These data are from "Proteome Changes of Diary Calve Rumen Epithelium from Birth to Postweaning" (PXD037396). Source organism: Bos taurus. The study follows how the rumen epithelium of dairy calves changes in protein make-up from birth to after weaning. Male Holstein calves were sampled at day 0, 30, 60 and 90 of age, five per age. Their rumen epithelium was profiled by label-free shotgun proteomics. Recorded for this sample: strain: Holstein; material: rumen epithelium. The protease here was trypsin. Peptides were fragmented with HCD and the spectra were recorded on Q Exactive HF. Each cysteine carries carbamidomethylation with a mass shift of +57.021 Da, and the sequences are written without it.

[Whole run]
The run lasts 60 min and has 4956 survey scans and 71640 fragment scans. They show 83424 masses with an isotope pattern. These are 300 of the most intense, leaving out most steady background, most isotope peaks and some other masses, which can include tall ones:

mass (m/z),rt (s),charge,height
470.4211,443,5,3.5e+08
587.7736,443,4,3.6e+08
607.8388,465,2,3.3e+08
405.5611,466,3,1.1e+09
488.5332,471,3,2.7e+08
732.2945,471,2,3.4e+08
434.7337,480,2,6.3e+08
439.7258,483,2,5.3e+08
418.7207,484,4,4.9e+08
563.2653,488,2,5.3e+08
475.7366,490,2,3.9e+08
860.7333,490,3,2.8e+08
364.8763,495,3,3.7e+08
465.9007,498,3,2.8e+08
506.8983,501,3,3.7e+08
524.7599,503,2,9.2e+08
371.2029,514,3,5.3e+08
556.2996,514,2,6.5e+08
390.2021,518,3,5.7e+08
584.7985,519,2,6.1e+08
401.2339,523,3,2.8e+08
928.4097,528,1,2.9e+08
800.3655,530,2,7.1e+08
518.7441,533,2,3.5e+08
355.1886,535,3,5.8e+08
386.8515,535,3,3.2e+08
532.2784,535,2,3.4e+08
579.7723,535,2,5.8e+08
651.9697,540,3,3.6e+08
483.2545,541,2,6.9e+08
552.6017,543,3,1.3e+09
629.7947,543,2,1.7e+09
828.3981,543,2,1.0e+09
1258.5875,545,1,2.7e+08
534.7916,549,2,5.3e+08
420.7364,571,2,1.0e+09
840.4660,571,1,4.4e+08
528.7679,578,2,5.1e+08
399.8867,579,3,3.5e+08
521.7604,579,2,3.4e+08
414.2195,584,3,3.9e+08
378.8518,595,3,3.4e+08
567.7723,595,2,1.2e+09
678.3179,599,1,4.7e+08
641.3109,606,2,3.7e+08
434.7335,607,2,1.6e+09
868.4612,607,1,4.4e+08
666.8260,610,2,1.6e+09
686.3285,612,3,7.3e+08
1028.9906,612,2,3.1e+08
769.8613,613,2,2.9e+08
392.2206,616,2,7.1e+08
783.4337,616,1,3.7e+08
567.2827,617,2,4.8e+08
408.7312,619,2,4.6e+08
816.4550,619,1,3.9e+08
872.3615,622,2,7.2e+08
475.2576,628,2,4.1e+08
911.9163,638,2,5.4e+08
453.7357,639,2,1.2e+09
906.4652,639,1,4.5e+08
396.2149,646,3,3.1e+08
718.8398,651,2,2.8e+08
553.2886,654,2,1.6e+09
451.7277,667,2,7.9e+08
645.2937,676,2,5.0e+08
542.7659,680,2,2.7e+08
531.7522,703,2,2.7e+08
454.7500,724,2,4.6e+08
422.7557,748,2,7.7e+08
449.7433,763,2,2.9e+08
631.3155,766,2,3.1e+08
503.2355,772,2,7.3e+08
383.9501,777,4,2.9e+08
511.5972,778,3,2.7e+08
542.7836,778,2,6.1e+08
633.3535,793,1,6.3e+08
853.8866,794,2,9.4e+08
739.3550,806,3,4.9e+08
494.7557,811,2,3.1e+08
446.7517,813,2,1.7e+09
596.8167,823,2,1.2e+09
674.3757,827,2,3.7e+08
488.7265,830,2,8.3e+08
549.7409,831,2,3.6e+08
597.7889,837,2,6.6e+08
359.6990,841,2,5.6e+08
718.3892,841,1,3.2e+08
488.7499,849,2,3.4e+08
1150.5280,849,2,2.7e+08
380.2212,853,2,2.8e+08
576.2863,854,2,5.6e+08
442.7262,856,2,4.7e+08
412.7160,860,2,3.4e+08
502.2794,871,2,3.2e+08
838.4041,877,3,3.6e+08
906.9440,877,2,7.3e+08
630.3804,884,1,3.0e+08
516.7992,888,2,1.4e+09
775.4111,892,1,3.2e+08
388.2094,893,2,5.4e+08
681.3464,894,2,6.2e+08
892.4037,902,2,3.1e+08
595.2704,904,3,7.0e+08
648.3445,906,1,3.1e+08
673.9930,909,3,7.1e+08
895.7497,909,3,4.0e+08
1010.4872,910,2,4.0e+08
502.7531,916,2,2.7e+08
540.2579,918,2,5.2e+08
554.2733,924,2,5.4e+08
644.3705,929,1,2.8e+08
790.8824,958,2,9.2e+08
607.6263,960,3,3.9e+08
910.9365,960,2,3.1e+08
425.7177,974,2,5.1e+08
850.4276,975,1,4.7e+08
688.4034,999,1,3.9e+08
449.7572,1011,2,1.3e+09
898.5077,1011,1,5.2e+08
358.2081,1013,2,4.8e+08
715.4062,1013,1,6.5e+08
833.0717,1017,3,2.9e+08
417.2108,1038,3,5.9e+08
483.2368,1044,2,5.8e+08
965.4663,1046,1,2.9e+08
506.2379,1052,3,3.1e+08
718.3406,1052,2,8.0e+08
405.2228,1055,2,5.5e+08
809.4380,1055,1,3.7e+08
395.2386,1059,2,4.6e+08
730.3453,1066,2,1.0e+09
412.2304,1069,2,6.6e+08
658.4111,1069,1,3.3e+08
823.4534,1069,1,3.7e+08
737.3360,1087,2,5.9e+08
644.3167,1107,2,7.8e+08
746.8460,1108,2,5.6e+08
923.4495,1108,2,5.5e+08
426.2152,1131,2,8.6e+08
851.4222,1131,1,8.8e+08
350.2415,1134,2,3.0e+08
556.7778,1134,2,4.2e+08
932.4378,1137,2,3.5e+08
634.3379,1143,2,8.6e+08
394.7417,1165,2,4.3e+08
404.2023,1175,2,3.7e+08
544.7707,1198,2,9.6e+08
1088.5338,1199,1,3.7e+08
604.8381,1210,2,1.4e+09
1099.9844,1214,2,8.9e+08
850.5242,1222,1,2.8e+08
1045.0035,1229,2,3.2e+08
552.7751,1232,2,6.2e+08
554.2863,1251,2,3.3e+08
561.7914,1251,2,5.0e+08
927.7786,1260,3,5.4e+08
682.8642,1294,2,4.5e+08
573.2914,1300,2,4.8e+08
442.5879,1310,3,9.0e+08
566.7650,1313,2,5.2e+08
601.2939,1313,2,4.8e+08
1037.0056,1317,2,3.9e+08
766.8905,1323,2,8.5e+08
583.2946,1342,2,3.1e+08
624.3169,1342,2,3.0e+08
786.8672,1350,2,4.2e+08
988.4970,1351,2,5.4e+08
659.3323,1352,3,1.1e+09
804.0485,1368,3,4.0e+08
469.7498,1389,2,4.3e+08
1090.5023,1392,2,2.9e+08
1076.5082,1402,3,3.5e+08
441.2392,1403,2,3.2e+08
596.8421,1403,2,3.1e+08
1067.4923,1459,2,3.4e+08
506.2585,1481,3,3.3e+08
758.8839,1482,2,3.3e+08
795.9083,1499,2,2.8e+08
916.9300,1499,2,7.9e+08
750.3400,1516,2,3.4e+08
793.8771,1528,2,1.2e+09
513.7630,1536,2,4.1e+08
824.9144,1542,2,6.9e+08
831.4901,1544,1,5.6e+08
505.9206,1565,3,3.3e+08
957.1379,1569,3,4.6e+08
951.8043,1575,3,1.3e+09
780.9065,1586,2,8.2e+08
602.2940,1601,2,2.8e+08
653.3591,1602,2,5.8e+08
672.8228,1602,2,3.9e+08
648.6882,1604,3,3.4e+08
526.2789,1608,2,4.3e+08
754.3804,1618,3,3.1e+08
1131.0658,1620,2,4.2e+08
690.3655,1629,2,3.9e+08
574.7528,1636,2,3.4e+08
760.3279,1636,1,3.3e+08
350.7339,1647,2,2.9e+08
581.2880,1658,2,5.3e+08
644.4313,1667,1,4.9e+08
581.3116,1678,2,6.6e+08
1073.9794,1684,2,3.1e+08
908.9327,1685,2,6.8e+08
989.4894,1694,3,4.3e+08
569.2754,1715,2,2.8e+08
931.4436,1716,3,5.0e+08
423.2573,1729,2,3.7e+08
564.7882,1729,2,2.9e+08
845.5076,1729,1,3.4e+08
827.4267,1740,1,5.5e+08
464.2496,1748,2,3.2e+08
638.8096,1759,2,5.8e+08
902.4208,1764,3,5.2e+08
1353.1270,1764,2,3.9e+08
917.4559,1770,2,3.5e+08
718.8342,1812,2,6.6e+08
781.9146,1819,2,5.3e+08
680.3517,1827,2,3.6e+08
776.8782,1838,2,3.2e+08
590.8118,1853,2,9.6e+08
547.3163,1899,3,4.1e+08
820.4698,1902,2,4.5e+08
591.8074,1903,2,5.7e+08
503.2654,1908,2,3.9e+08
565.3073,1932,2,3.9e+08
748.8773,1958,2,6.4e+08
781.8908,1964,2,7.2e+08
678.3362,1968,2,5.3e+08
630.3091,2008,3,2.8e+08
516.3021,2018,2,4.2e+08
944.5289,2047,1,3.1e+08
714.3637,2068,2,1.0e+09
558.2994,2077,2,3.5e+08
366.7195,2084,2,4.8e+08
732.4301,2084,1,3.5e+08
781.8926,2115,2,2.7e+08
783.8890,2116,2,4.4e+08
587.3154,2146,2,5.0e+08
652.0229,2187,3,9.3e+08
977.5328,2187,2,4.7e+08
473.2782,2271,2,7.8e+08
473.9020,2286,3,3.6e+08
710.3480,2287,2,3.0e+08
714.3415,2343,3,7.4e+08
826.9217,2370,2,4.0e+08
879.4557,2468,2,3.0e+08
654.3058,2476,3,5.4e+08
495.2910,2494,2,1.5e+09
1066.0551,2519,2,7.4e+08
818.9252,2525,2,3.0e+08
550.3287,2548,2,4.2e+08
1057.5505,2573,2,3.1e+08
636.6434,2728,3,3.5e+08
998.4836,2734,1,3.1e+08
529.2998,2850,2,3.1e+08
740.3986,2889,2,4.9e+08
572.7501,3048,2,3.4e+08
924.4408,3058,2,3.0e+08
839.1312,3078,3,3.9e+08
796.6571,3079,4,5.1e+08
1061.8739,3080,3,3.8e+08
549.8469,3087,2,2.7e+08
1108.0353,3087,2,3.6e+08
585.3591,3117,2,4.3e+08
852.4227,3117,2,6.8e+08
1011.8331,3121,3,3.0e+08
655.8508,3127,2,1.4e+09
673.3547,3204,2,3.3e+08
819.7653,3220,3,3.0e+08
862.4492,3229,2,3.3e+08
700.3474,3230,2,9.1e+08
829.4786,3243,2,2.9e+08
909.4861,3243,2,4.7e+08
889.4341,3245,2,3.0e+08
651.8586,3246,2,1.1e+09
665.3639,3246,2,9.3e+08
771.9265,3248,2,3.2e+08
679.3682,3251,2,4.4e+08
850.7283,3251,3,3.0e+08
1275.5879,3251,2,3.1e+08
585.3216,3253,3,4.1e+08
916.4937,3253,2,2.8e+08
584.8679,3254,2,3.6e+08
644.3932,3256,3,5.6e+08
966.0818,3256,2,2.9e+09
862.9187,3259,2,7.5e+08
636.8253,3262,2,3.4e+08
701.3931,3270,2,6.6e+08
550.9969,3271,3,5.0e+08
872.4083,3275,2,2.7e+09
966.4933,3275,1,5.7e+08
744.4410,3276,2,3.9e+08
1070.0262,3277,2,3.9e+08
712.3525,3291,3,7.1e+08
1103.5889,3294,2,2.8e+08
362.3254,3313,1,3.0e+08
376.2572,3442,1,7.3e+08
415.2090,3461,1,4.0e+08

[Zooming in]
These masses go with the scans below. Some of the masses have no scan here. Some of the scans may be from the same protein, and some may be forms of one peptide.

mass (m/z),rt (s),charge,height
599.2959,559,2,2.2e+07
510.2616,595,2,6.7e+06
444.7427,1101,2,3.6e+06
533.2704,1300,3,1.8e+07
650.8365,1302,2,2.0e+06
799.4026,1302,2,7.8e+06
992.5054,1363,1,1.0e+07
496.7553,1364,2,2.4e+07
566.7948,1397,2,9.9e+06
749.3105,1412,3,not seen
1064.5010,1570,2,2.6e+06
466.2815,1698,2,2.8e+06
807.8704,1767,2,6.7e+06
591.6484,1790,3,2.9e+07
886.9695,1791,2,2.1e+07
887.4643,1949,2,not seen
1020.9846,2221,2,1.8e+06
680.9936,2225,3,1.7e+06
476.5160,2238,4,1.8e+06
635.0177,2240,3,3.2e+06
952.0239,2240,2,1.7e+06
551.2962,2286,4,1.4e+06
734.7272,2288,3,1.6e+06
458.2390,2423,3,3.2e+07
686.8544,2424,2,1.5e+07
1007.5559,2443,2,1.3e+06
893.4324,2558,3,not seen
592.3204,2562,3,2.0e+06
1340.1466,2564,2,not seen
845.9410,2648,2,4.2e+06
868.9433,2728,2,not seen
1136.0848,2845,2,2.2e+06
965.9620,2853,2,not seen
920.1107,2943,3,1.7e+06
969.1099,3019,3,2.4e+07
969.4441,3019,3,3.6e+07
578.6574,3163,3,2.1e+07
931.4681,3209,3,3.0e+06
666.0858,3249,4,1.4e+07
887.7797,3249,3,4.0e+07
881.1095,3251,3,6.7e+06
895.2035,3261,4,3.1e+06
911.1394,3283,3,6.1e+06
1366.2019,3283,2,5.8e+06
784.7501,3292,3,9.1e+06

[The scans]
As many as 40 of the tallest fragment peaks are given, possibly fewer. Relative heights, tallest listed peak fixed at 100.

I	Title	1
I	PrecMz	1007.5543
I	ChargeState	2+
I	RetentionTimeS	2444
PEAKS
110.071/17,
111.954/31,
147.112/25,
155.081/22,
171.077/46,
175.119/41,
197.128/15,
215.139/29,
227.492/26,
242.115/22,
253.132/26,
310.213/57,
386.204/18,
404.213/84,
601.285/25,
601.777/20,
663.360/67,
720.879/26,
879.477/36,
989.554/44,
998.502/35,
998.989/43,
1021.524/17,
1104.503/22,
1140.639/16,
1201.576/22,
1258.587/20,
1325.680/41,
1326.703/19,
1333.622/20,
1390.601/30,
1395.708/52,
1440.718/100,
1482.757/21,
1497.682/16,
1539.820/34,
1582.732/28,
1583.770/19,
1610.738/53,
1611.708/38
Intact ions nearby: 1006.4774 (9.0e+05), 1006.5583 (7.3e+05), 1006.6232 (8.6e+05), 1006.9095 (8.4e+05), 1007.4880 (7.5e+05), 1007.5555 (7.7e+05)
Annotation: y1 +K = 147.11, y10 = 1140.64, y12²⁺ +GQ = 663.36, y13 +N(deam) = 1440.72, y13²⁺ = 720.88, y14 +V = 1539.82, b2 +LT = 215.14, b2-H2O = 197.13, b3-H2O = 310.21
Assignment: LTLFVN(deam)GQPRPLESSQVK
Posterior probability: 55%
Also possible: LTLFVNGQ(deam)PRPLESSQVK (30%)
These differ only in where the modification sits.
Source protein: Trafficking from ER to golgi regulator (TFG, A0A3Q1LKM6), if the peptide is right

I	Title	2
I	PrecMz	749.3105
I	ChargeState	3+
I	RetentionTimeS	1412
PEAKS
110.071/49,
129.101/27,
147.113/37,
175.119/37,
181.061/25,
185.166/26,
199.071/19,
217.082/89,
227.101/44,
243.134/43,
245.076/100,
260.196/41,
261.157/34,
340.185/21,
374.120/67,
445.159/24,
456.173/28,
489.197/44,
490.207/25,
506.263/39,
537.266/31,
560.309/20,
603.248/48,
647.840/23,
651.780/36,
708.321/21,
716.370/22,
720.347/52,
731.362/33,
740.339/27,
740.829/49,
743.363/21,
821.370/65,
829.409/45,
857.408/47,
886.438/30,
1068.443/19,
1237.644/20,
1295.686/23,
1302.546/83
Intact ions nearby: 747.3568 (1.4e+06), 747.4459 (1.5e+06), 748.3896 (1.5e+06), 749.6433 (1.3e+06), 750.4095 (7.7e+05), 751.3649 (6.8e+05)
Annotation: y1 +K = 147.11, y2 +N = 261.16, y9 = 1068.44, y10²⁺ +H = 603.25, y11 +P = 1302.55, y11²⁺ = 651.78, y12²⁺ +L = 708.32, y14²⁺ +PE = 821.37, b2 +DE = 245.08, b3 +E = 374.12, b4 +A = 445.16, y1-H2O = 129.10, y8-H2O²⁺ = 490.21, a2 = 217.08, internal PE = 227.10, internal EL = 243.13, internal PEL = 340.19, imm H = 110.07
Assignment: DEEACPELPHACSCSEINK
Posterior probability: 99%
Source protein: Collagen alpha-1(XIV) chain (COL14A1, E1BA17)

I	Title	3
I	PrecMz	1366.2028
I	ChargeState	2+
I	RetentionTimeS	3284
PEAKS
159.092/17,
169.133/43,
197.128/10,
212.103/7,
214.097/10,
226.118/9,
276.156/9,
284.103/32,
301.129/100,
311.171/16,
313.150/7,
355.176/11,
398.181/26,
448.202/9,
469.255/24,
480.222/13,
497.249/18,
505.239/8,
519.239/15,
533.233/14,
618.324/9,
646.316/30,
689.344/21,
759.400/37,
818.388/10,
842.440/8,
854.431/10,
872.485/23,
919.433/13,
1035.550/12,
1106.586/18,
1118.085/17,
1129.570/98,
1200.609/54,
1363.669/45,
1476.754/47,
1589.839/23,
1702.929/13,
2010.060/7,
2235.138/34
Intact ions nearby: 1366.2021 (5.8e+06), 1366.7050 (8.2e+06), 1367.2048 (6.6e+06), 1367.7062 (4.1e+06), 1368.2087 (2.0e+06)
Annotation: y2 +EK = 276.16, y4 +GD = 448.20, y5 +A = 519.24, y7 +GL = 689.34, y8 +E = 818.39, y9 +T = 919.43, y11 +PL = 1129.57, y12 +A = 1200.61, y13 +Y = 1363.67, y14 +L = 1476.75, y15 +I = 1589.84, y16 +L = 1702.93, y22 = 2235.14, y22²⁺ = 1118.09, b2 +WN = 301.13, b3 +P = 398.18, b4 +V = 497.25, b2-NH3 = 284.10, b4-NH3 = 480.22, a4 = 469.26, internal PV-CO = 169.13, internal PV = 197.13, internal NP = 212.10, internal PGA = 226.12, internal NPV = 311.17, internal PGAS = 313.15, internal PGASGY = 533.23, imm W = 159.09
Assignment: WNPVPGASGYLILYAPLTEGLAGDEK
Posterior probability: 99%
Source protein: Collagen alpha-1(XIV) chain (COL14A1, E1BA17)

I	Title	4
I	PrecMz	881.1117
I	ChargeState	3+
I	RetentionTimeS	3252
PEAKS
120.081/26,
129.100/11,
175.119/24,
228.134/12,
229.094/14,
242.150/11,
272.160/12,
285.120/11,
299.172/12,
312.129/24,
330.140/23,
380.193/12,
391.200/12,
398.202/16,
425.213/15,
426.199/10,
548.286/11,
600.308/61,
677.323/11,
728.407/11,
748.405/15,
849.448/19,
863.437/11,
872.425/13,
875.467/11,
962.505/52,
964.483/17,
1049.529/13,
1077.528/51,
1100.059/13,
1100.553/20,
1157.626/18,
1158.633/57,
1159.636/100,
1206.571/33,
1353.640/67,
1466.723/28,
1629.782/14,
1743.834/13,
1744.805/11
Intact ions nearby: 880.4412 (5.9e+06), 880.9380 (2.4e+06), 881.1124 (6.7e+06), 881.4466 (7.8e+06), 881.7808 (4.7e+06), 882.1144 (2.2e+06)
Annotation: y1 +R = 175.12, y6 = 600.31, y7 +K = 728.41, y8 +F = 875.47, y9 +S = 962.51, y10 +N(deam) = 1077.53, y11 +E = 1206.57, y12 +F = 1353.64, y12²⁺ = 677.32, y13 +I = 1466.72, y14 +Y = 1629.78, y15 +N = 1743.83, y15²⁺ = 872.43, y17²⁺ +AL = 964.48, y19²⁺ +GL = 1049.53, y20²⁺ +T = 1100.06, b3 +GGN = 229.09, b4 +T = 330.14, b4-H2O = 312.13, b5-H2O = 425.21, b5-NH3 = 426.20, internal LN = 228.13, internal GLA = 242.15, internal LTG = 272.16, internal ALN = 299.17, imm F = 120.08, y20²⁺ 13C = 1100.55
Assignment: GGNTLTGLALNYIFEN(deam)SFKPEAGAR
Posterior probability: 99%
Source protein: Collagen alpha-1(XIV) chain (COL14A1, E1BA17)

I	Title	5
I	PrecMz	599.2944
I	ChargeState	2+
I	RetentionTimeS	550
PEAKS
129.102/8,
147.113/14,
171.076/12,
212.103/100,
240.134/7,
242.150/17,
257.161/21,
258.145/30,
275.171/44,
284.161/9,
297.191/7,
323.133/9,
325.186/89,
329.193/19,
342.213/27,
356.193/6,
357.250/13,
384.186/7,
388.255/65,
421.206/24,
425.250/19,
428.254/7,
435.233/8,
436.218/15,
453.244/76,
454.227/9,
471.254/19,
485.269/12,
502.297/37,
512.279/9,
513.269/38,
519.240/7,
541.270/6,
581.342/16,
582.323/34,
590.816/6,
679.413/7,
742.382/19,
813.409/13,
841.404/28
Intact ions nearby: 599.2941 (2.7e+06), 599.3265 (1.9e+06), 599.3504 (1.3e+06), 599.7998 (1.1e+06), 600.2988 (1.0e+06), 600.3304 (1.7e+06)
Annotation: y3 +GPR = 329.19, y7 = 742.38, y10²⁺ +P(ox)GL = 513.27
Assignment: GDP(ox)GLKGP(ox)DGPR
Posterior probability: 35%
Source protein: Collagen alpha-1(XIV) chain (COL14A1, E1BA17), if the peptide is right

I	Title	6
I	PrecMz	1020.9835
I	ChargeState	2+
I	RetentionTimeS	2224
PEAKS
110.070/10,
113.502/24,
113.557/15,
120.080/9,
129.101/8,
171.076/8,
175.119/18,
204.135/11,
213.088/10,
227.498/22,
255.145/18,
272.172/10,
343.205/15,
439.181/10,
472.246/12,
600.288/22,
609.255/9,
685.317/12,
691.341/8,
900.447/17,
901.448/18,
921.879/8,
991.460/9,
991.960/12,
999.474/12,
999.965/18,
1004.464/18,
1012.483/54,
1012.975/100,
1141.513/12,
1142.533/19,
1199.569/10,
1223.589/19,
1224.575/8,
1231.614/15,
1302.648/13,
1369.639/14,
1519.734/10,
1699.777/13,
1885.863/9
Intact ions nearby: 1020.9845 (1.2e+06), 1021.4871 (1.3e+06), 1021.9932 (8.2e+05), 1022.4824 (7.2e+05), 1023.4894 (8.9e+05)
Annotation: y1 +R = 175.12, y2 +P = 272.17, y3 +A = 343.21, y4 +E = 472.25, y8 = 1012.48, y9 +E = 1141.51, b8 = 900.45, y2-NH3 = 255.15, y6-NH3 = 685.32, imm F = 120.08, b8 13C = 901.45
Assignment: RPLGTYPDEYFTEEAPR
Posterior probability: 90%
Source protein: Polyunsaturated fatty acid lipoxygenase ALOX15 (ALOX15B, F1MXW0)

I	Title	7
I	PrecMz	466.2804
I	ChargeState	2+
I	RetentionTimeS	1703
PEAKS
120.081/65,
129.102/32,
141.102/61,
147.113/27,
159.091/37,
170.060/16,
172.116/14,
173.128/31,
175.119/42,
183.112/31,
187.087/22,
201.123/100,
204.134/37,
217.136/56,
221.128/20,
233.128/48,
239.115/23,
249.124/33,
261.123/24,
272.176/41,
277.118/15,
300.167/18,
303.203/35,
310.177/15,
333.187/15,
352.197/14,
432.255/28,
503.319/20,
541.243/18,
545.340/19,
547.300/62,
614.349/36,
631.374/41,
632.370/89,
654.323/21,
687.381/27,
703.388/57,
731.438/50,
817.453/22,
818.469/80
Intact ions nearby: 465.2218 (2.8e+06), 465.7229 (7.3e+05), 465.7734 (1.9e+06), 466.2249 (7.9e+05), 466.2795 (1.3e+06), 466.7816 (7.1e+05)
Annotation: y1 +R = 175.12, y3 +GT = 333.19, y4 +V = 432.26, y5 +I = 545.34, y6 +S = 632.37, y7 +V = 731.44, y8 +S = 818.47, b2 +IS = 201.12, b2-H2O = 183.11, a2 = 173.13
Assignment: ISVSIVGTR
Posterior probability: 99%
Source protein: Polyunsaturated fatty acid lipoxygenase ALOX15 (ALOX15B, F1MXW0)

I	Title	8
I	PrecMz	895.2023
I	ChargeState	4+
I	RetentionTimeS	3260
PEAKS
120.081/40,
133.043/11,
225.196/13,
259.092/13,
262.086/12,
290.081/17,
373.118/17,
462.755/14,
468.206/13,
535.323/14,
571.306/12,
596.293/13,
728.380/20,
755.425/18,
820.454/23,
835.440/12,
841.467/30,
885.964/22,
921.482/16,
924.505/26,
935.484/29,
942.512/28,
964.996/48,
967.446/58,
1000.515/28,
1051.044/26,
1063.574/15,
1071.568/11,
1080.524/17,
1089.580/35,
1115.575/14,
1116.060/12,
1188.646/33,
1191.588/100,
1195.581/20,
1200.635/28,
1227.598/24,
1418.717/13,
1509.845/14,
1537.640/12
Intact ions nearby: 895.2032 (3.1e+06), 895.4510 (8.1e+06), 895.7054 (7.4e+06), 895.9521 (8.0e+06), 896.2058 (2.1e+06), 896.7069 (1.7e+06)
Annotation: y5 = 535.32, y8 +GID = 820.45, y9 +D = 935.48, y10 +K = 1063.57, y11 +H = 1200.64, y14 +PLV = 1509.85, y14²⁺ = 755.43, y15²⁺ +C = 835.44, y16²⁺ +T = 885.96, y17²⁺ +A = 921.48, y18²⁺ +S = 965.00, y19²⁺ +A = 1000.52, y20²⁺ +T = 1051.04, y22²⁺ +CE = 1195.58, b6 = 728.38, b7 +I = 841.47, b8 +T = 942.51, b9 +F = 1089.58, b10 +V = 1188.65, b8-H2O = 924.51, b8-H2O²⁺ = 462.76, b9-H2O = 1071.57, internal TC = 262.09, internal CE = 290.08, imm F = 120.08, imm C(cam) = 133.04
Assignment: KIEDELITFVCETASATCPLVHKDGIDLAGFK
Posterior probability: 99%
Source protein: Collagen alpha-1(XIV) chain (COL14A1, E1BA17)

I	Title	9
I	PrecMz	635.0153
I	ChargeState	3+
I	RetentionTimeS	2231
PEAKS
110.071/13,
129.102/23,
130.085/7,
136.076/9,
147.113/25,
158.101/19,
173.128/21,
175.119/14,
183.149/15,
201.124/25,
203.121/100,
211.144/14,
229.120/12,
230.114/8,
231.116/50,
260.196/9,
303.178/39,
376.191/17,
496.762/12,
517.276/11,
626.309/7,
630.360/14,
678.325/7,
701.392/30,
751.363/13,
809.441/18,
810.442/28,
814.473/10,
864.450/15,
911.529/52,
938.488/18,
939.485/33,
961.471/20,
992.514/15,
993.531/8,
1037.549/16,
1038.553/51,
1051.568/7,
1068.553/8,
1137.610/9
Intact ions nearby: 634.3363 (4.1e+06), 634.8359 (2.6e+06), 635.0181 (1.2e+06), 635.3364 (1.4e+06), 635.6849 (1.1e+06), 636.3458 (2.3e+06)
Annotation: y1 +R = 175.12, y2 +Q = 303.18, y4 +VD = 517.28, y5 +I = 630.36, y6 +A = 701.39, y7 +L = 814.47, y8 +P = 911.53, b7 = 751.36, b7²⁺ = 376.19, b8 +L = 864.45, b9 +Q = 992.51, b9²⁺ = 496.76, imm H = 110.07
Assignment: KLDAGHELQPLAIVDQR
Posterior probability: 99%
Source protein: Gap junction alpha-1 protein (GJA1, P18246)

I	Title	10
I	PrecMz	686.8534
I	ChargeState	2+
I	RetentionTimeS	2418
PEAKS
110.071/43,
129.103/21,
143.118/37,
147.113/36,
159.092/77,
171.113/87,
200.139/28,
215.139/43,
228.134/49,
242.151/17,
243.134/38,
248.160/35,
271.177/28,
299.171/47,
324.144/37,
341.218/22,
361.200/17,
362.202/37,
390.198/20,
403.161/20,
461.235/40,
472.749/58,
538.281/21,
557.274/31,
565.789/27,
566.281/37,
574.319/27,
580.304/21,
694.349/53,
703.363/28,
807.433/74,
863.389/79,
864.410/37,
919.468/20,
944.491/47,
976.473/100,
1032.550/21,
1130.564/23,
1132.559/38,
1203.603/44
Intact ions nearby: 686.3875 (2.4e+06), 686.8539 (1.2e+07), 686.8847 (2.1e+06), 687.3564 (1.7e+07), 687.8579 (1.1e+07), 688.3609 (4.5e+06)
Annotation: y1 +K = 147.11, y2 +T = 248.16, y3 +N = 362.20, y5 +AF = 580.30, y6 +N = 694.35, y7 +L = 807.43, y8 +H = 944.49, y8²⁺ = 472.75, y9 +W = 1130.56, y9²⁺ = 565.79, b2 +IE = 243.13, y1-H2O = 129.10, y9-NH3²⁺ = 557.27, a2 = 215.14, internal LN-CO = 200.14, internal LN = 228.13, internal LNA = 299.17, internal WH = 324.14, imm H = 110.07, imm W = 159.09
Assignment: IEWHLNAFNTK
Posterior probability: 99%
Source protein: Collagen alpha-1(XIV) chain (COL14A1, E1BA17)

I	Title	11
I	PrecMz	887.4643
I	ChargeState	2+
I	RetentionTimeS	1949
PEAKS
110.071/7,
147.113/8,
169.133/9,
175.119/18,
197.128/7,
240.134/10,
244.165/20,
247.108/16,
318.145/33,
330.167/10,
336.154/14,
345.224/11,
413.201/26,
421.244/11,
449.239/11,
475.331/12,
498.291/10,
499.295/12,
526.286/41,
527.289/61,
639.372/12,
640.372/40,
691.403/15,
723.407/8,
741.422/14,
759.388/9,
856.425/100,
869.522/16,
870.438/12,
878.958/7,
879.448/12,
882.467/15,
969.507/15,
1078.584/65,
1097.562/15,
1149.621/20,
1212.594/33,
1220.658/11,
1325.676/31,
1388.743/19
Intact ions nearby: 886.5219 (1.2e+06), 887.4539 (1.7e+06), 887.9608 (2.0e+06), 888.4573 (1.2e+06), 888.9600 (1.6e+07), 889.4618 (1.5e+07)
Annotation: y1 +R = 175.12, y8 = 856.43, y9 +I = 969.51, y10 +Q = 1097.56, y11 +N(deam) = 1212.59, y12 +L = 1325.68, b3 +YTA = 336.15, b4 +I = 449.24, b2-H2O = 247.11, b3-H2O = 318.15, a4 = 421.24, imm H = 110.07
Assignment: YTAILN(deam)QIPSHSSSVR
Posterior probability: 98%
Source protein: Collagen alpha-1(XIV) chain (COL14A1, E1BA17)

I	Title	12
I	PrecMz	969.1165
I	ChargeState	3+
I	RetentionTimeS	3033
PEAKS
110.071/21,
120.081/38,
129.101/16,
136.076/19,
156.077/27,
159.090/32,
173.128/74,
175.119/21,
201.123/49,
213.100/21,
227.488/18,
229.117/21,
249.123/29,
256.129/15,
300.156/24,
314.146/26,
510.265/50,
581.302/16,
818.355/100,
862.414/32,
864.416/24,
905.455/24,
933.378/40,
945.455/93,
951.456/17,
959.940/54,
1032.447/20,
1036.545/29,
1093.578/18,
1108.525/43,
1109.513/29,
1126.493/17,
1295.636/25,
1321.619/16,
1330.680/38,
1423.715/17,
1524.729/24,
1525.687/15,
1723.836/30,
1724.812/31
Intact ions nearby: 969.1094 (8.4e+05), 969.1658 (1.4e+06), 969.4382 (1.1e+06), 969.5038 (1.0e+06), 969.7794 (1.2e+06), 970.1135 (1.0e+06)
Annotation: y7 = 945.46, y8 +Y = 1108.53, y10 +NV = 1321.62, y14 = 1723.84, y14²⁺ = 862.41, y1-H2O = 129.10, a2 = 249.12, internal PGT = 256.13, imm H = 110.07, imm F = 120.08, imm Y = 136.08
Assignment: EFSSVEGVSMEPGTFNVYPCYQLHK
Posterior probability: 60%
Source protein: Collagen alpha-1(XIV) chain (COL14A1, E1BA17), if the peptide is right

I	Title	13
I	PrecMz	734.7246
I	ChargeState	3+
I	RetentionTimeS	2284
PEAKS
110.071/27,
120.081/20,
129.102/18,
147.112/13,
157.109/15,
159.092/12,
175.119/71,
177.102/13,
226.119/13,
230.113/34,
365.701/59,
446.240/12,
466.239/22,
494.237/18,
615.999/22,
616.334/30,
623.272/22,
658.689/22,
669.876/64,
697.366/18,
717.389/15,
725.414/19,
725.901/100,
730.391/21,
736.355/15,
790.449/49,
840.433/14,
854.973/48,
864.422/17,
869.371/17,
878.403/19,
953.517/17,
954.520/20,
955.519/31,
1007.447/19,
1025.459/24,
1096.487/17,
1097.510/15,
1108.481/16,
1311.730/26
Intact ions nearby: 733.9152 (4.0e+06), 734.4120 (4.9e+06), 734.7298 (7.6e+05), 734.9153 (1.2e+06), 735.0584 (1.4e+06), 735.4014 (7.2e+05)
Annotation: y1 +R = 175.12, y4 +PSS = 446.24, y6 +QR = 730.39, y6²⁺ = 365.70, y12²⁺ = 669.88, y14²⁺ +LQ = 790.45, y15²⁺ +E = 854.97, y18³⁺ +AGH = 658.69, b5 = 494.24, b6 +E = 623.27, b7 +L = 736.36, b8 +Q = 864.42, y1-H2O = 157.11, a5 = 466.24, internal QP = 226.12, imm H = 110.07
Assignment: LDAGHELQPLAIVDQRPSSR
Posterior probability: 90%
Source protein: Gap junction alpha-1 protein (GJA1, P18246)

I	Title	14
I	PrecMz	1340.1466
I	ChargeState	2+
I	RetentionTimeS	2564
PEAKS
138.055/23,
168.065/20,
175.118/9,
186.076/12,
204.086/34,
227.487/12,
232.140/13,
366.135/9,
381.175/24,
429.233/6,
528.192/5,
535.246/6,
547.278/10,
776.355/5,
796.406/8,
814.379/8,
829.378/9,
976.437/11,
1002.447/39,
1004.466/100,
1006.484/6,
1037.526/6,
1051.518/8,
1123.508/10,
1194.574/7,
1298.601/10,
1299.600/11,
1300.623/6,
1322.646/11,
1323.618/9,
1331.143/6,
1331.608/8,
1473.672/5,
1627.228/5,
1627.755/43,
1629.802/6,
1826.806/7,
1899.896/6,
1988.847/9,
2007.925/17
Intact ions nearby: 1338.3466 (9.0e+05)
Annotation: y1 +R = 175.12, y2 +G = 232.14, y5 +TVD = 547.28, y7 +ND = 776.36, y9 +PE = 1002.45, y14 = 1473.67, y16 +PG = 1627.76, y16²⁺ = 814.38, y20 = 2007.93, y20²⁺ = 1004.47, b4 = 429.23, b10 = 1051.52, p-NH3²⁺ = 1331.14, internal EPPG = 381.18, internal PPGEPG = 535.25
Assignment: LLDSLEPPGEPGPSSSIPENDTVDGR as its M+1 isotope
Posterior probability: 90%
Source protein: Trafficking from ER to golgi regulator (TFG, A0A3Q1LKM6)

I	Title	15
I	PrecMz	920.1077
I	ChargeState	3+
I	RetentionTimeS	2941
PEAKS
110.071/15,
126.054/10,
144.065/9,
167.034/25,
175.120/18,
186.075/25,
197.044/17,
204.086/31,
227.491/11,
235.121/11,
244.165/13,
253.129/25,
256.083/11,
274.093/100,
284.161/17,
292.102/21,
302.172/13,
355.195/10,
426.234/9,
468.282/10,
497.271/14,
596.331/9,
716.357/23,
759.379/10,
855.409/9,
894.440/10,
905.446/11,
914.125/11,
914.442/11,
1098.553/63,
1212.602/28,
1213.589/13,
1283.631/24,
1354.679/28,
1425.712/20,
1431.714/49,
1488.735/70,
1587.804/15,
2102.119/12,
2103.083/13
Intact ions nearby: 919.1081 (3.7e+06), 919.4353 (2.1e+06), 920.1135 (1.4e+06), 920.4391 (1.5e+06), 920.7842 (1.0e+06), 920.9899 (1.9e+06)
Annotation: no ion series assigned
Assignment: no reliable match

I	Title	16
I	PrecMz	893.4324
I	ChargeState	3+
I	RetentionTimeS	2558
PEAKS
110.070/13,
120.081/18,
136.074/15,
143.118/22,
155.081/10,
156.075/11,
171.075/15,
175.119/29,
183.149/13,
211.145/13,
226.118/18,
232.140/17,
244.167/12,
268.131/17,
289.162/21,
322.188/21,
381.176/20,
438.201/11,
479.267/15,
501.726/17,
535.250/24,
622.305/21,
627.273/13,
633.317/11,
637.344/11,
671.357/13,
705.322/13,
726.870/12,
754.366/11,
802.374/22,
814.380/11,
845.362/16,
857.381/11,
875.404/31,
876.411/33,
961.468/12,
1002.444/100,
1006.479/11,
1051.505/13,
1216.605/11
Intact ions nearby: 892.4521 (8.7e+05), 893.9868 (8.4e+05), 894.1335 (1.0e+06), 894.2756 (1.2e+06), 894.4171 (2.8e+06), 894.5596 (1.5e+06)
Annotation: y1 +R = 175.12, y2 +G = 232.14, y9 = 1002.44, y9²⁺ = 501.73, y16²⁺ = 814.38, b6 = 671.36, internal EPPG = 381.18, internal PPGEPG = 535.25
Assignment: LLDSLEPPGEPGPSSSIPENDTVDGR
Posterior probability: 60%
Source protein: Trafficking from ER to golgi regulator (TFG, A0A3Q1LKM6), if the peptide is right

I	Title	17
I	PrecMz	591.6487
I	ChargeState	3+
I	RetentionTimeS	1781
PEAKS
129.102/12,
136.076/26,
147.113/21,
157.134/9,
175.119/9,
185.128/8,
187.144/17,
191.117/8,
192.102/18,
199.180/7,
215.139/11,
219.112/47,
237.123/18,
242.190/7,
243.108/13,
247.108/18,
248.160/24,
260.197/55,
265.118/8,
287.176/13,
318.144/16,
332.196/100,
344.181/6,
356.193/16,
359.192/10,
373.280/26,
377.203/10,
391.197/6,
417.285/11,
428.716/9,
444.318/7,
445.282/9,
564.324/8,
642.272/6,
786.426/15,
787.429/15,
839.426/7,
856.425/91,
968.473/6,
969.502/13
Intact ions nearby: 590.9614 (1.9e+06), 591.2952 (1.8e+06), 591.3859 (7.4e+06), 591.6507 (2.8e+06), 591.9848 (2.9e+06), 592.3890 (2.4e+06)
Relative to scan 11, this peptide measures about 0.99 Da lighter. Recurring here: scan 11's y1, y8 and y9.
Annotation: y1 +R = 175.12, y8 = 856.43, y8²⁺ = 428.72, y9 +I = 969.50, b2 +YT = 265.12, b2-H2O = 247.11, b3-H2O = 318.14, a2 = 237.12, internal LNQ = 356.19, imm Y = 136.08
Assignment: YTAILNQIPSHSSSVR
Posterior probability: 90%
Source protein: Collagen alpha-1(XIV) chain (COL14A1, E1BA17)

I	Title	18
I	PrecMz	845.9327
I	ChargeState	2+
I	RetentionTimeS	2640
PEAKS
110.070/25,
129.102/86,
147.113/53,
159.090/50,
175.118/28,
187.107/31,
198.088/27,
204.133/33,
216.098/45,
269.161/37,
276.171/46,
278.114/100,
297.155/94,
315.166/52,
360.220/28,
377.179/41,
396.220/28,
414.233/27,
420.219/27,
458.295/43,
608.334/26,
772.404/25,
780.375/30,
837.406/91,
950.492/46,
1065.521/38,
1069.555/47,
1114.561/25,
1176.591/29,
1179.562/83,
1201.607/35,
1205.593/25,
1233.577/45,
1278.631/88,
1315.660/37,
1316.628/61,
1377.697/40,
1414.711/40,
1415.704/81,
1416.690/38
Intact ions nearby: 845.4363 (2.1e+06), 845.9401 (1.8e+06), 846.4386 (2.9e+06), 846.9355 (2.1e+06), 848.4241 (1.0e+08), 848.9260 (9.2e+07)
Annotation: y1 +K = 147.11, y3 +SW = 420.22, b2 +YN = 278.11, b3 +V = 377.18, y1-H2O = 129.10, imm H = 110.07, imm W = 159.09
Assignment: YNVLSHDSIQISWK as its M+1 isotope
Posterior probability: 45%
Source protein: Collagen alpha-1(XIV) chain (COL14A1, E1BA17), if the peptide is right

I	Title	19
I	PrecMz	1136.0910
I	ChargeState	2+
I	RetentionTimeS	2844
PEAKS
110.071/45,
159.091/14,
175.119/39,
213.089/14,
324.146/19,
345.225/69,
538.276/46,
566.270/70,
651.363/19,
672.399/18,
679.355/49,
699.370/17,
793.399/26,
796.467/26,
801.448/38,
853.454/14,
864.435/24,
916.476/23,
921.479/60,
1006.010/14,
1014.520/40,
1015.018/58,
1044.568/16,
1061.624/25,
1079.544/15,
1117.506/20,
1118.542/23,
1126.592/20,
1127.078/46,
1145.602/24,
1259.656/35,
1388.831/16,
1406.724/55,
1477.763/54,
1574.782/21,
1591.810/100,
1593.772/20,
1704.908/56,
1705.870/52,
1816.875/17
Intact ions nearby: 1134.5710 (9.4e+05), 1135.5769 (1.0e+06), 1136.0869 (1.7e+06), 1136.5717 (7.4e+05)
Annotation: y1 +R = 175.12, y3 +AV = 345.23, y6 +VID = 672.40, y7 +E = 801.45, y8 +D = 916.48, y9 +K = 1044.57, y11 +NT = 1259.66, y12 +F = 1406.72, y13 +A = 1477.76, y14 +N = 1591.81, y15 +L = 1704.91, y16²⁺ +H = 921.48, y17²⁺ +W = 1014.52, b4 = 566.27, b5 +L = 679.36, b6 +N = 793.40, b7 +A = 864.44, y14-NH3 = 1574.78, y17-NH3²⁺ = 1006.01, a4 = 538.28, a5 = 651.36, p-NH3²⁺ = 1127.08, internal WH = 324.15, imm H = 110.07, imm W = 159.09, y17²⁺ 13C = 1015.02
Assignment: IEWHLNAFNTKDEVIDAVR as its M+1 isotope
Posterior probability: 99%
Source protein: Collagen alpha-1(XIV) chain (COL14A1, E1BA17)

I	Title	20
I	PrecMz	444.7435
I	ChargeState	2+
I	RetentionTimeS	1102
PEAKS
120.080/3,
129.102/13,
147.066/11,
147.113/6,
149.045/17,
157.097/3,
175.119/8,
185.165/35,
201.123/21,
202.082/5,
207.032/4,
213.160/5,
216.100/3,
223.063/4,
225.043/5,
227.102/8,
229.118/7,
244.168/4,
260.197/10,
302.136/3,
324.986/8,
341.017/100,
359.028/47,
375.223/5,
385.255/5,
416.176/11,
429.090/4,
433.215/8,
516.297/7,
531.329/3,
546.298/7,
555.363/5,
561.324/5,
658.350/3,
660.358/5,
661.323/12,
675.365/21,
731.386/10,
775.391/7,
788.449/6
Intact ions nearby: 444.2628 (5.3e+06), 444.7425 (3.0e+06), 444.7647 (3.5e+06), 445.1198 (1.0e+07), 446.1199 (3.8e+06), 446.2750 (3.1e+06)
Annotation: y1 +R = 175.12, y5 = 531.33, y6 +E = 660.36, y7 +D = 775.39, b2 +LD = 229.12, a2 = 201.12
Assignment: LDEGLVSR
Posterior probability: 80%
Source protein: Protein CIST1 (CIST1, Q1ECS6), if the peptide is right

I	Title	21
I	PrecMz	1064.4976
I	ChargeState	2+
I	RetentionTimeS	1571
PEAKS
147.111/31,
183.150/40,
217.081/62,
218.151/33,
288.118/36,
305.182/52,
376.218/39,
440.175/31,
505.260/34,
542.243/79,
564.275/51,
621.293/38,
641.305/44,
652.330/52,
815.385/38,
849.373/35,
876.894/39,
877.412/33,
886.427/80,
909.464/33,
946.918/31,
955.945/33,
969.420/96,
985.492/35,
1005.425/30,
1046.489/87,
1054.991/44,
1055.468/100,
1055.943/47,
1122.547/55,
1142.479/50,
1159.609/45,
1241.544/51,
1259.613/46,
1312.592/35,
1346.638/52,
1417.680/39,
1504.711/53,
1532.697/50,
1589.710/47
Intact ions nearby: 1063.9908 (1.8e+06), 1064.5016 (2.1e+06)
Annotation: y1 +K = 147.11, y2 +A = 218.15, y3 +S = 305.18, y4 +A = 376.22, y5 +E = 505.26, y6 +F = 652.33, y7 +Y = 815.39, y8 +A = 886.43, y9 +V = 985.49, y10 +H = 1122.55, y11 +H = 1259.61, y12 +S = 1346.64, y13 +A = 1417.68, y14 +S = 1504.71, y18²⁺ = 955.95, b2 +SE = 217.08, b3 +A = 288.12, b10 = 1005.43, b11 +H = 1142.48, b12 +V = 1241.54, b13 +A = 1312.59, p-H2O²⁺ = 1054.99, p-NH3²⁺ = 1055.47
Assignment: SEASTFSASHHVAYFEASAK as its M+1 isotope
Posterior probability: 99%
Source protein: RAS related (RRAS, Q2TBH2)

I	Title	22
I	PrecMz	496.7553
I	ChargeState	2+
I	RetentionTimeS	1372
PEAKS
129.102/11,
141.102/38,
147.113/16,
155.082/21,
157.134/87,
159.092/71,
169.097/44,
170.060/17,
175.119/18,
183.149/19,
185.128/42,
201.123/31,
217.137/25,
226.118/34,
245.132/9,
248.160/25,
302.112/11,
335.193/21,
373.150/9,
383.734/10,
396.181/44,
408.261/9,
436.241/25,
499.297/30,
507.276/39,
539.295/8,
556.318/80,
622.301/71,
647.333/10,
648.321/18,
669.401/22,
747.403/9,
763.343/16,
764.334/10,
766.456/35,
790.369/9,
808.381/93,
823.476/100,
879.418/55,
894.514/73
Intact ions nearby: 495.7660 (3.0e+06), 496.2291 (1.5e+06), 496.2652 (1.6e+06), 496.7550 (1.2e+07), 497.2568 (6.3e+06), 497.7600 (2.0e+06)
Annotation: y1 +K = 147.11, y2 +T = 248.16, y3 +S = 335.19, y4 +T = 436.24, y5 +A = 507.28, y6 +D = 622.30, y7 +W = 808.38, y8 +A = 879.42, b2 +LA = 185.13, y1-H2O = 129.10, y7-H2O = 790.37, y7-NH3²⁺ = 396.18, a2 = 157.13, internal WD = 302.11, internal AWD = 373.15, imm W = 159.09
Assignment: LAWDATSTK
Posterior probability: 99%
Source protein: Collagen alpha-1(XIV) chain (COL14A1, E1BA17)

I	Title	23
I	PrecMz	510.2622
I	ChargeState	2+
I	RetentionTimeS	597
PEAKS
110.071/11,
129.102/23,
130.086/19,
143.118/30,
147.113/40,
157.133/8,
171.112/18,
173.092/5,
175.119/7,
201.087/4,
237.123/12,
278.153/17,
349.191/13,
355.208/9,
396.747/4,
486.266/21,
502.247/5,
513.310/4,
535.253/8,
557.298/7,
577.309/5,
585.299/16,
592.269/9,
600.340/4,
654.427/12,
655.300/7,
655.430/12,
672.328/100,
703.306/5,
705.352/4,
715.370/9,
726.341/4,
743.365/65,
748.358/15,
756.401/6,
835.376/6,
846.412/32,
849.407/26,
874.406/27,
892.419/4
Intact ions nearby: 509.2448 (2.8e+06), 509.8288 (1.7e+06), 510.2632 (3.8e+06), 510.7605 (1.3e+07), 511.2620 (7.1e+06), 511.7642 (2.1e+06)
Annotation: y1 +R = 175.12, y5 = 535.25, y6 +G = 592.27, y7 +I = 705.35
Assignment: ISNIGSN(deam)SAR
Posterior probability: 65%
Source protein: Collagen alpha-1(XIV) chain (COL14A1, E1BA17), if the peptide is right

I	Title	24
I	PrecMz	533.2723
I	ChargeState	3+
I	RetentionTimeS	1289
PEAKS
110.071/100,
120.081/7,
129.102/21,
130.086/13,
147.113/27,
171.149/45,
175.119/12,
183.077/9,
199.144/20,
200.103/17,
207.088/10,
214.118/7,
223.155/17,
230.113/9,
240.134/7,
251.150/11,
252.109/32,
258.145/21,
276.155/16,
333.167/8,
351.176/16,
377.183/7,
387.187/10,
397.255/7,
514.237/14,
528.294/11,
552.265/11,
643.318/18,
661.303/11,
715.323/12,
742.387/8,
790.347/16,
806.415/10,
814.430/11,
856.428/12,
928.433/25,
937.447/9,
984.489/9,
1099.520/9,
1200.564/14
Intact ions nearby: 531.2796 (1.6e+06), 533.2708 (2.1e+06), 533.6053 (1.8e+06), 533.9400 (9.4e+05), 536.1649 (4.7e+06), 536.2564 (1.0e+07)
Annotation: y1 +K = 147.11, y3 +HL = 397.26, y4 +M = 528.29, y5 +D = 643.32, y9 = 984.49, y10 +D = 1099.52, y11 +T = 1200.56, b2 +VV = 199.14, y1-H2O = 129.10, y1-NH3 = 130.09, b13-NH3²⁺ = 661.30, a2 = 171.15, internal AQ = 200.10, internal NV = 214.12, internal HL-CO = 223.16, internal QT = 230.11, internal HL = 251.15, imm H = 110.07
Assignment: VVAQTDGANVDMHLK
Posterior probability: 99%
Source protein: Gap junction alpha-1 protein (GJA1, P18246)

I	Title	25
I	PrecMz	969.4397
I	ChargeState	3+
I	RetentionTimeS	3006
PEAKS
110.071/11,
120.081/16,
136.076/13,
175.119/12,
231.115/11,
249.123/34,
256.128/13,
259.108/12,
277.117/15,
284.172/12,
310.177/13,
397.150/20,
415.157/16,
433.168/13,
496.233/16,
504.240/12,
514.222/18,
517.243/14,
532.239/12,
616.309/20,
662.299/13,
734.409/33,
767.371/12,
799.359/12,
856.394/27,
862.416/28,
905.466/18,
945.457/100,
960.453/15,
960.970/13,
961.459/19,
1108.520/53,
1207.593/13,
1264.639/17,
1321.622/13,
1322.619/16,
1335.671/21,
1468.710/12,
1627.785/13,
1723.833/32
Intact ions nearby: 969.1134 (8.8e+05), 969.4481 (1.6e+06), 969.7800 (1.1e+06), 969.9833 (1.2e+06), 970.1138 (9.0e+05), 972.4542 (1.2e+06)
Annotation: y2 +HK = 284.17, y7 = 945.46, y8 +Y = 1108.52, y9 +V = 1207.59, y10 +N = 1321.62, y11 +F = 1468.71, y14 +PGT = 1723.83, y14²⁺ = 862.42, b2 +EF = 277.12, b2-H2O = 259.11, b4-H2O = 433.17, b5-H2O = 532.24, a2 = 249.12, internal PGT = 256.13, internal PGTFN = 517.24, internal PGTFNV = 616.31, internal PCYQL = 662.30, internal PCYQLH = 799.36, imm H = 110.07, imm F = 120.08, imm Y = 136.08, y10 13C = 1322.62
Assignment: EFSSVEGVSMEPGTFNVYPCYQLHK as its M+1 isotope
Posterior probability: 80%
Source protein: Collagen alpha-1(XIV) chain (COL14A1, E1BA17), if the peptide is right

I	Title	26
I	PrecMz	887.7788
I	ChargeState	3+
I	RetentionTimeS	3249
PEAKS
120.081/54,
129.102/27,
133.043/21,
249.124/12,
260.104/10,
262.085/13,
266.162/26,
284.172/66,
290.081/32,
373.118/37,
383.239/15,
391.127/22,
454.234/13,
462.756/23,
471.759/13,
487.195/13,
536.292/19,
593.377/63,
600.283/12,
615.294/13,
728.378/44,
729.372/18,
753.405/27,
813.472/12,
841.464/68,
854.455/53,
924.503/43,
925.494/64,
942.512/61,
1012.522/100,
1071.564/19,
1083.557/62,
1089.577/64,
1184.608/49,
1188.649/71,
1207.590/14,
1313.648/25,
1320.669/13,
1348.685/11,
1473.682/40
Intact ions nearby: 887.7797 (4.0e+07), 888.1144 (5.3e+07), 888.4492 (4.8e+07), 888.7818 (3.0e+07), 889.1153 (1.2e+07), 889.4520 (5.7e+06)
Against scan 8, this peptide measures about 916.47 Da lighter. The peaks in common include scan 8's b6, b7, b8, b9 and b10. Moved by the same mass: that scan's y11 to 284.17 (y2 here), y14 to 593.38 (y5 here).
Annotation: y2 +HK = 284.17, y3 +V = 383.24, y5 +PL = 593.38, y6 +C = 753.41, y7 +T = 854.46, y8 +A = 925.49, y9 +S = 1012.52, y10 +A = 1083.56, y11 +T = 1184.61, y12 +E = 1313.65, y13 +C = 1473.68, b5 = 615.29, b6 +L = 728.38, b7 +I = 841.46, b8 +T = 942.51, b8²⁺ = 471.76, b9 +F = 1089.58, b10 +V = 1188.65, b11 +C = 1348.69, y1-H2O = 129.10, y2-H2O = 266.16, b8-H2O = 924.50, b8-H2O²⁺ = 462.76, b9-H2O = 1071.56, b9-H2O²⁺ = 536.29, a7 = 813.47, internal TF = 249.12, internal VC = 260.10, internal TC = 262.09, internal CE = 290.08, internal CET-H2O = 373.12, internal CET = 391.13, imm F = 120.08, imm C(cam) = 133.04
Assignment: KIEDELITFVCETASATCPLVHK
Posterior probability: 99%
Source protein: Collagen alpha-1(XIV) chain (COL14A1, E1BA17)

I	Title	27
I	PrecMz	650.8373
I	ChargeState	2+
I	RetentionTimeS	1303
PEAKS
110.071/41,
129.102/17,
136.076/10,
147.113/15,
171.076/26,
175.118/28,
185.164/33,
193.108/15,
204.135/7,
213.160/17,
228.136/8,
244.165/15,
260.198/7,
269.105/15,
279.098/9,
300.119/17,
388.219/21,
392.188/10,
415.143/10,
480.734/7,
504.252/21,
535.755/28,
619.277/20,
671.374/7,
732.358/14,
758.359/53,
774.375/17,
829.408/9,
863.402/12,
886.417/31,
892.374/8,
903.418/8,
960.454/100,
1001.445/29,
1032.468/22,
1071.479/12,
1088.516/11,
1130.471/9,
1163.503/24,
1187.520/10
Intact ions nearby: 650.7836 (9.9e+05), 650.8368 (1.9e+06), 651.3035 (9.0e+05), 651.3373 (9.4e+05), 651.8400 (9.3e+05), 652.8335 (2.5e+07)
Annotation: y1 +R = 175.12, y4 +QSN = 504.25, y5 +D = 619.28, y6 +I = 732.36, y7 +M = 863.40, y8 +P = 960.45, y8²⁺ = 480.73, y9 +Q = 1088.52, b2 +IV = 213.16, y9-NH3 = 1071.48, y9-H2O²⁺ = 535.76, a2 = 185.16
Assignment: IVQPMIDQSNR
Posterior probability: 99%
Source protein: Meis homeobox 1 (MEIS1, A0A3Q1MSD1)
Apparently also in the isolation window: HMEEPLEMER (2+, m/z 650.78): b2 = 269.11, y6 = 774.38, y7 = 903.42, y8 = 1032.47, y9 = 1163.50

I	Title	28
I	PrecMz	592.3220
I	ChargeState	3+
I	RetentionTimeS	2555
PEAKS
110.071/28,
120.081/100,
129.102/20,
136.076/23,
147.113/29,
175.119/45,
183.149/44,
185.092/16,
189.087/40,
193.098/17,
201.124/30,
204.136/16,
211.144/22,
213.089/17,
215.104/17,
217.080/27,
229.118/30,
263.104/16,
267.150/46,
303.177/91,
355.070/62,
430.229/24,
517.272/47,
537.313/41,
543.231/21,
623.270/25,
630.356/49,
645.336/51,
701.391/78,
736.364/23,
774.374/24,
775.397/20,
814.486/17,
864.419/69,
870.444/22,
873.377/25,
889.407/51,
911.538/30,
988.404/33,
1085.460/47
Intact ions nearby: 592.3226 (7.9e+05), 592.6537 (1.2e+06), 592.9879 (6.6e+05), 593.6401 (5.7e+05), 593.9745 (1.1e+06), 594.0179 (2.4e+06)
Compared with scan 9, this peptide measures about 128.08 Da lighter. Shared peaks include that scan's y1, y2, y4, y5, y6 and y8. Shifted by that mass: scan 9's b8 to 736.36 (b7 here), b9 to 864.42 (b8 here).
Annotation: y1 +R = 175.12, y2 +Q = 303.18, y4 +VD = 517.27, y5 +I = 630.36, y6 +A = 701.39, y8 +PL = 911.54, b2 +LD = 229.12, b7 = 736.36, b8 +Q = 864.42, a2 = 201.12, imm H = 110.07
Assignment: LDAGHELQPLAIVDQR
Posterior probability: 99%
Source protein: Gap junction alpha-1 protein (GJA1, P18246)

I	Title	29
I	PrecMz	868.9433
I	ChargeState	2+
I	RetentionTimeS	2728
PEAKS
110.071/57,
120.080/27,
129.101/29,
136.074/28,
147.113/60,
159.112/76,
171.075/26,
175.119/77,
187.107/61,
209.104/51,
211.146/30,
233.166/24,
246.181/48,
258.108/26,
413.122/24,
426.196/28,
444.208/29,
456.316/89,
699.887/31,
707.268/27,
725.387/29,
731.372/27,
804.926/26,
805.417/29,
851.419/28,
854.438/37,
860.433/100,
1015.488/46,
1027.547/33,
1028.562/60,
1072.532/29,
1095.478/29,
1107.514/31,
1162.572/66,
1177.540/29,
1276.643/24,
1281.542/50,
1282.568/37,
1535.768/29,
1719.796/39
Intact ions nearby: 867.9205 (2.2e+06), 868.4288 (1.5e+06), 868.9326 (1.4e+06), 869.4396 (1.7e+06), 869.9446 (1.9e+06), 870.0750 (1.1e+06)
Annotation: y1 +K = 147.11, y2 +V = 246.18, y4 +PL = 456.32, y6 +CD = 731.37, y8 +FH = 1015.49, y9 +F = 1162.57, b2 +SV = 187.11, b11 = 1281.54, y1-H2O = 129.10, b5-H2O = 444.21, b8-H2O = 851.42, a2 = 159.11, p-NH3²⁺ = 860.43, internal PL = 211.15, internal HCD = 413.12, imm H = 110.07, imm F = 120.08
Assignment: SVSSTIFFHCDPLVK
Posterior probability: 90%
Source protein: Cation-independent mannose-6-phosphate receptor (IGF2R, P08169)

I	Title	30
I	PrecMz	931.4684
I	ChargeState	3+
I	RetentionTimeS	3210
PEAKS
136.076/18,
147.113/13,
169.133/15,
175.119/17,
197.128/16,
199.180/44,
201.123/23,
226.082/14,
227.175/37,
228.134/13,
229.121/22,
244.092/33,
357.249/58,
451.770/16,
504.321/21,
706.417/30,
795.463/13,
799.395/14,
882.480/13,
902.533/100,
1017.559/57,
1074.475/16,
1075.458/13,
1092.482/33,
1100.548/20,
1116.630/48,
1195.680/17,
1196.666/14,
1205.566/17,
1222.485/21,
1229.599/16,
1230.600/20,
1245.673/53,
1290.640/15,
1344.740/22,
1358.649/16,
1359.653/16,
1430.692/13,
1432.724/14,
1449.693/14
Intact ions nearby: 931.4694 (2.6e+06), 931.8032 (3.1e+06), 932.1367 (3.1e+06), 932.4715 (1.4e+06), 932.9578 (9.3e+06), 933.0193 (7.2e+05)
Annotation: y1 +K = 147.11, y3 +PL = 357.25, y4 +F = 504.32, y6 +TT = 706.42, y8 +PV = 902.53, y8²⁺ = 451.77, y9 +D = 1017.56, y10 +V = 1116.63, y11 +E = 1245.67, y12 +V = 1344.74, b2 +II = 227.18, b10 = 1092.48, b11 +I = 1205.57, b10-H2O = 1074.48, b10-NH3 = 1075.46, a2 = 199.18, internal PV-CO = 169.13, internal PV = 197.13, internal VT = 201.12, internal NE-H2O = 226.08, internal IN = 228.13, internal NE = 244.09, imm Y = 136.08
Assignment: IIYN(deam)NADGTEINEVEVDPVTTFPLK
Posterior probability: 50%
Also possible: IIYNN(deam)ADGTEINEVEVDPVTTFPLK (40%)
These differ only in where the modification sits.
Source protein: Collagen alpha-1(XIV) chain (COL14A1, E1BA17)

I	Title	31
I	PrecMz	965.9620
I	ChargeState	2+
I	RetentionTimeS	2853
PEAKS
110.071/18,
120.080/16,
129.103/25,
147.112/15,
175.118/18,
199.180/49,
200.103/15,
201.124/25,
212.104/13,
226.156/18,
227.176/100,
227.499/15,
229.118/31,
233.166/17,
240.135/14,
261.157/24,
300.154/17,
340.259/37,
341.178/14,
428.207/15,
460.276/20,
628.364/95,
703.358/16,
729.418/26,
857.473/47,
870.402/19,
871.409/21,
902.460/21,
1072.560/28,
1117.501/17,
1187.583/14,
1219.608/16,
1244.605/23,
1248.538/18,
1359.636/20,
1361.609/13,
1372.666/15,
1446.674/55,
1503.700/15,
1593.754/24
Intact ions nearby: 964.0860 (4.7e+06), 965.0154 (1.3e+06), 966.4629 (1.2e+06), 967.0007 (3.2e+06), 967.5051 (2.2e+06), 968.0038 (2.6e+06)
Annotation: y1 +K = 147.11, y2 +N = 261.16, y6 = 703.36, y8 +AQ = 902.46, y12 = 1372.67, y13 +M = 1503.70, b2 +DL = 229.12, b3 +A = 300.15, b4 +Q = 428.21, y1-H2O = 129.10, a2 = 201.12
Assignment: DLAQMNDLQAQLEEANK
Posterior probability: 99%
Source protein: Unconventional myosin-XVIIIa (MYO18A, A0AAA9S813)

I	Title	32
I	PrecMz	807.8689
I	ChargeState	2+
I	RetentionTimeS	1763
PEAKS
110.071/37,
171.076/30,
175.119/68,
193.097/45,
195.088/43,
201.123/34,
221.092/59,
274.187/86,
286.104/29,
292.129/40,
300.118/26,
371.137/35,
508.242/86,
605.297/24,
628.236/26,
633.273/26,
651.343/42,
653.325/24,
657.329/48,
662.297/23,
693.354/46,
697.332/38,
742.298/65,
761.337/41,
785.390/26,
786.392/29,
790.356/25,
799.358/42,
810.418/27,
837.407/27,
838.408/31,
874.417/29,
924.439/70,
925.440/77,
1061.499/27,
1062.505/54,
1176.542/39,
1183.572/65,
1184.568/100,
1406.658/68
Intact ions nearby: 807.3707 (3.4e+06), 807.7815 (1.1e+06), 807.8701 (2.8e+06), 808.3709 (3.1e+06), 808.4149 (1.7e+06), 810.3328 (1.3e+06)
Annotation: y1 +R = 175.12, y5 = 633.27, y6 +Q = 761.34, y7 +I = 874.42, b3 +(pyro)-QVC = 371.14, b5 +EQ = 628.24, y6-CH4SO = 697.33, y7-CH4SO = 810.42, b2-H2O = 193.10, p-NH3²⁺ = 799.36, imm H = 110.07
Assignment: (pyro)-QVCEQLIQSHM(ox)SR
Posterior probability: 90%
Source protein: Collagen alpha-1(XIV) chain (COL14A1, E1BA17)
Apparently also in the isolation window: GYAFNHSADFETVR (2+, m/z 807.37): b2 = 221.09, y2 = 274.19, b3 = 292.13, y5 = 651.34, y7 = 837.41, y8 = 924.44, y9 = 1061.50

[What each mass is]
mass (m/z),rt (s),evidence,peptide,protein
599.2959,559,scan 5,GDP(ox)GLKGP(ox)DGPR (only a guess),"COL14A1, if the peptide is right"
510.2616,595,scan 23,ISNIGSN(deam)SAR (uncertain),"COL14A1, if the peptide is right"
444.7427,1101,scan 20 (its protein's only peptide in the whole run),LDEGLVSR (uncertain),"CIST1, if the peptide is right (rests on one peptide)"
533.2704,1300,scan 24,VVAQTDGANVDMHLK,GJA1
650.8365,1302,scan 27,IVQPMIDQSNR,MEIS1
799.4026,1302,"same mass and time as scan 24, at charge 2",VVAQTDGANVDMHLK,GJA1
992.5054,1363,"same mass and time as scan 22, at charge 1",LAWDATSTK,COL14A1
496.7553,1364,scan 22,LAWDATSTK,COL14A1
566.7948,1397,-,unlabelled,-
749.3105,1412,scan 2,DEEACPELPHACSCSEINK,COL14A1
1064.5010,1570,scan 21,SEASTFSASHHVAYFEASAK as its M+1 isotope,RRAS
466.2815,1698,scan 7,ISVSIVGTR,ALOX15B
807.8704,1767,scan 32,(pyro)-QVCEQLIQSHM(ox)SR,COL14A1
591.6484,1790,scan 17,YTAILNQIPSHSSSVR,COL14A1
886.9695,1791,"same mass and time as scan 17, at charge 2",YTAILNQIPSHSSSVR,COL14A1
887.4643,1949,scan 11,YTAILN(deam)QIPSHSSSVR,COL14A1
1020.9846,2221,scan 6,RPLGTYPDEYFTEEAPR,ALOX15B
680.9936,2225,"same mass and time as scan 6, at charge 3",RPLGTYPDEYFTEEAPR,ALOX15B
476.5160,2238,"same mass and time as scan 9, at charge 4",KLDAGHELQPLAIVDQR,GJA1
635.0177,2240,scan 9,KLDAGHELQPLAIVDQR,GJA1
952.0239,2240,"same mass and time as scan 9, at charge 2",KLDAGHELQPLAIVDQR,GJA1
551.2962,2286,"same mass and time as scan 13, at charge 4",LDAGHELQPLAIVDQRPSSR,GJA1
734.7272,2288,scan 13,LDAGHELQPLAIVDQRPSSR,GJA1
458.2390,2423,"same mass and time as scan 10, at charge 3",IEWHLNAFNTK,COL14A1
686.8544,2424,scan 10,IEWHLNAFNTK,COL14A1
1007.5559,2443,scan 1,LTLFVN(deam)GQPRPLESSQVK (uncertain),"TFG, if the peptide is right"
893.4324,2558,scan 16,LLDSLEPPGEPGPSSSIPENDTVDGR (uncertain),"TFG, if the peptide is right"
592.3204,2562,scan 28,LDAGHELQPLAIVDQR,GJA1
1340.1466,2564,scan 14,LLDSLEPPGEPGPSSSIPENDTVDGR as its M+1 isotope,TFG
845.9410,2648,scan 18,YNVLSHDSIQISWK as its M+1 isotope (only a guess),"COL14A1, if the peptide is right"
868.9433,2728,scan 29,SVSSTIFFHCDPLVK,IGF2R
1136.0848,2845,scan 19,IEWHLNAFNTKDEVIDAVR as its M+1 isotope,COL14A1
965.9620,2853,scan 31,DLAQMNDLQAQLEEANK,MYO18A
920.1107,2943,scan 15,unlabelled,-
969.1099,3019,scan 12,EFSSVEGVSMEPGTFNVYPCYQLHK (uncertain),"COL14A1, if the peptide is right"
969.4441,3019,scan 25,EFSSVEGVSMEPGTFNVYPCYQLHK as its M+1 isotope (uncertain),"COL14A1, if the peptide is right"
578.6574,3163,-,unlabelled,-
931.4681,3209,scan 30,IIYN(deam)NADGTEINEVEVDPVTTFPLK (site uncertain),COL14A1
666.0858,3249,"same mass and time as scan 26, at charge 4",KIEDELITFVCETASATCPLVHK,COL14A1
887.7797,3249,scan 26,KIEDELITFVCETASATCPLVHK,COL14A1
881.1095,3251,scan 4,GGNTLTGLALNYIFEN(deam)SFKPEAGAR,COL14A1
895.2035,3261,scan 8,KIEDELITFVCETASATCPLVHKDGIDLAGFK,COL14A1
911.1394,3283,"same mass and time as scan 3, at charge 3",WNPVPGASGYLILYAPLTEGLAGDEK,COL14A1
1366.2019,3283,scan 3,WNPVPGASGYLILYAPLTEGLAGDEK,COL14A1
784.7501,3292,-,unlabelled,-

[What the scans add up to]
- Scans 2, 3, 4, 8, 10, 11, 17, 19, 22, 26, 30 and 32: 11 peptides of Collagen alpha-1(XIV) chain (COL14A1, E1BA17). These scans cover residues 216-234, 240-264, 471-496, 561-569, 575-599, 1209-1240, 1449-1467 and 1631-1659 of its 1789 residues. Scans 5, 12, 18, 23 and 25 may belong here too.
- Scans 6 and 7: 2 peptides of Polyunsaturated fatty acid lipoxygenase ALOX15 (ALOX15B, F1MXW0). These scans cover residues 22-30 and 619-635 of its 677 residues.
- Scans 9, 13, 24 and 28: 4 peptides of Gap junction alpha-1 protein (GJA1, P18246). These scans cover residues 115-129 and 347-367 of its 383 residues.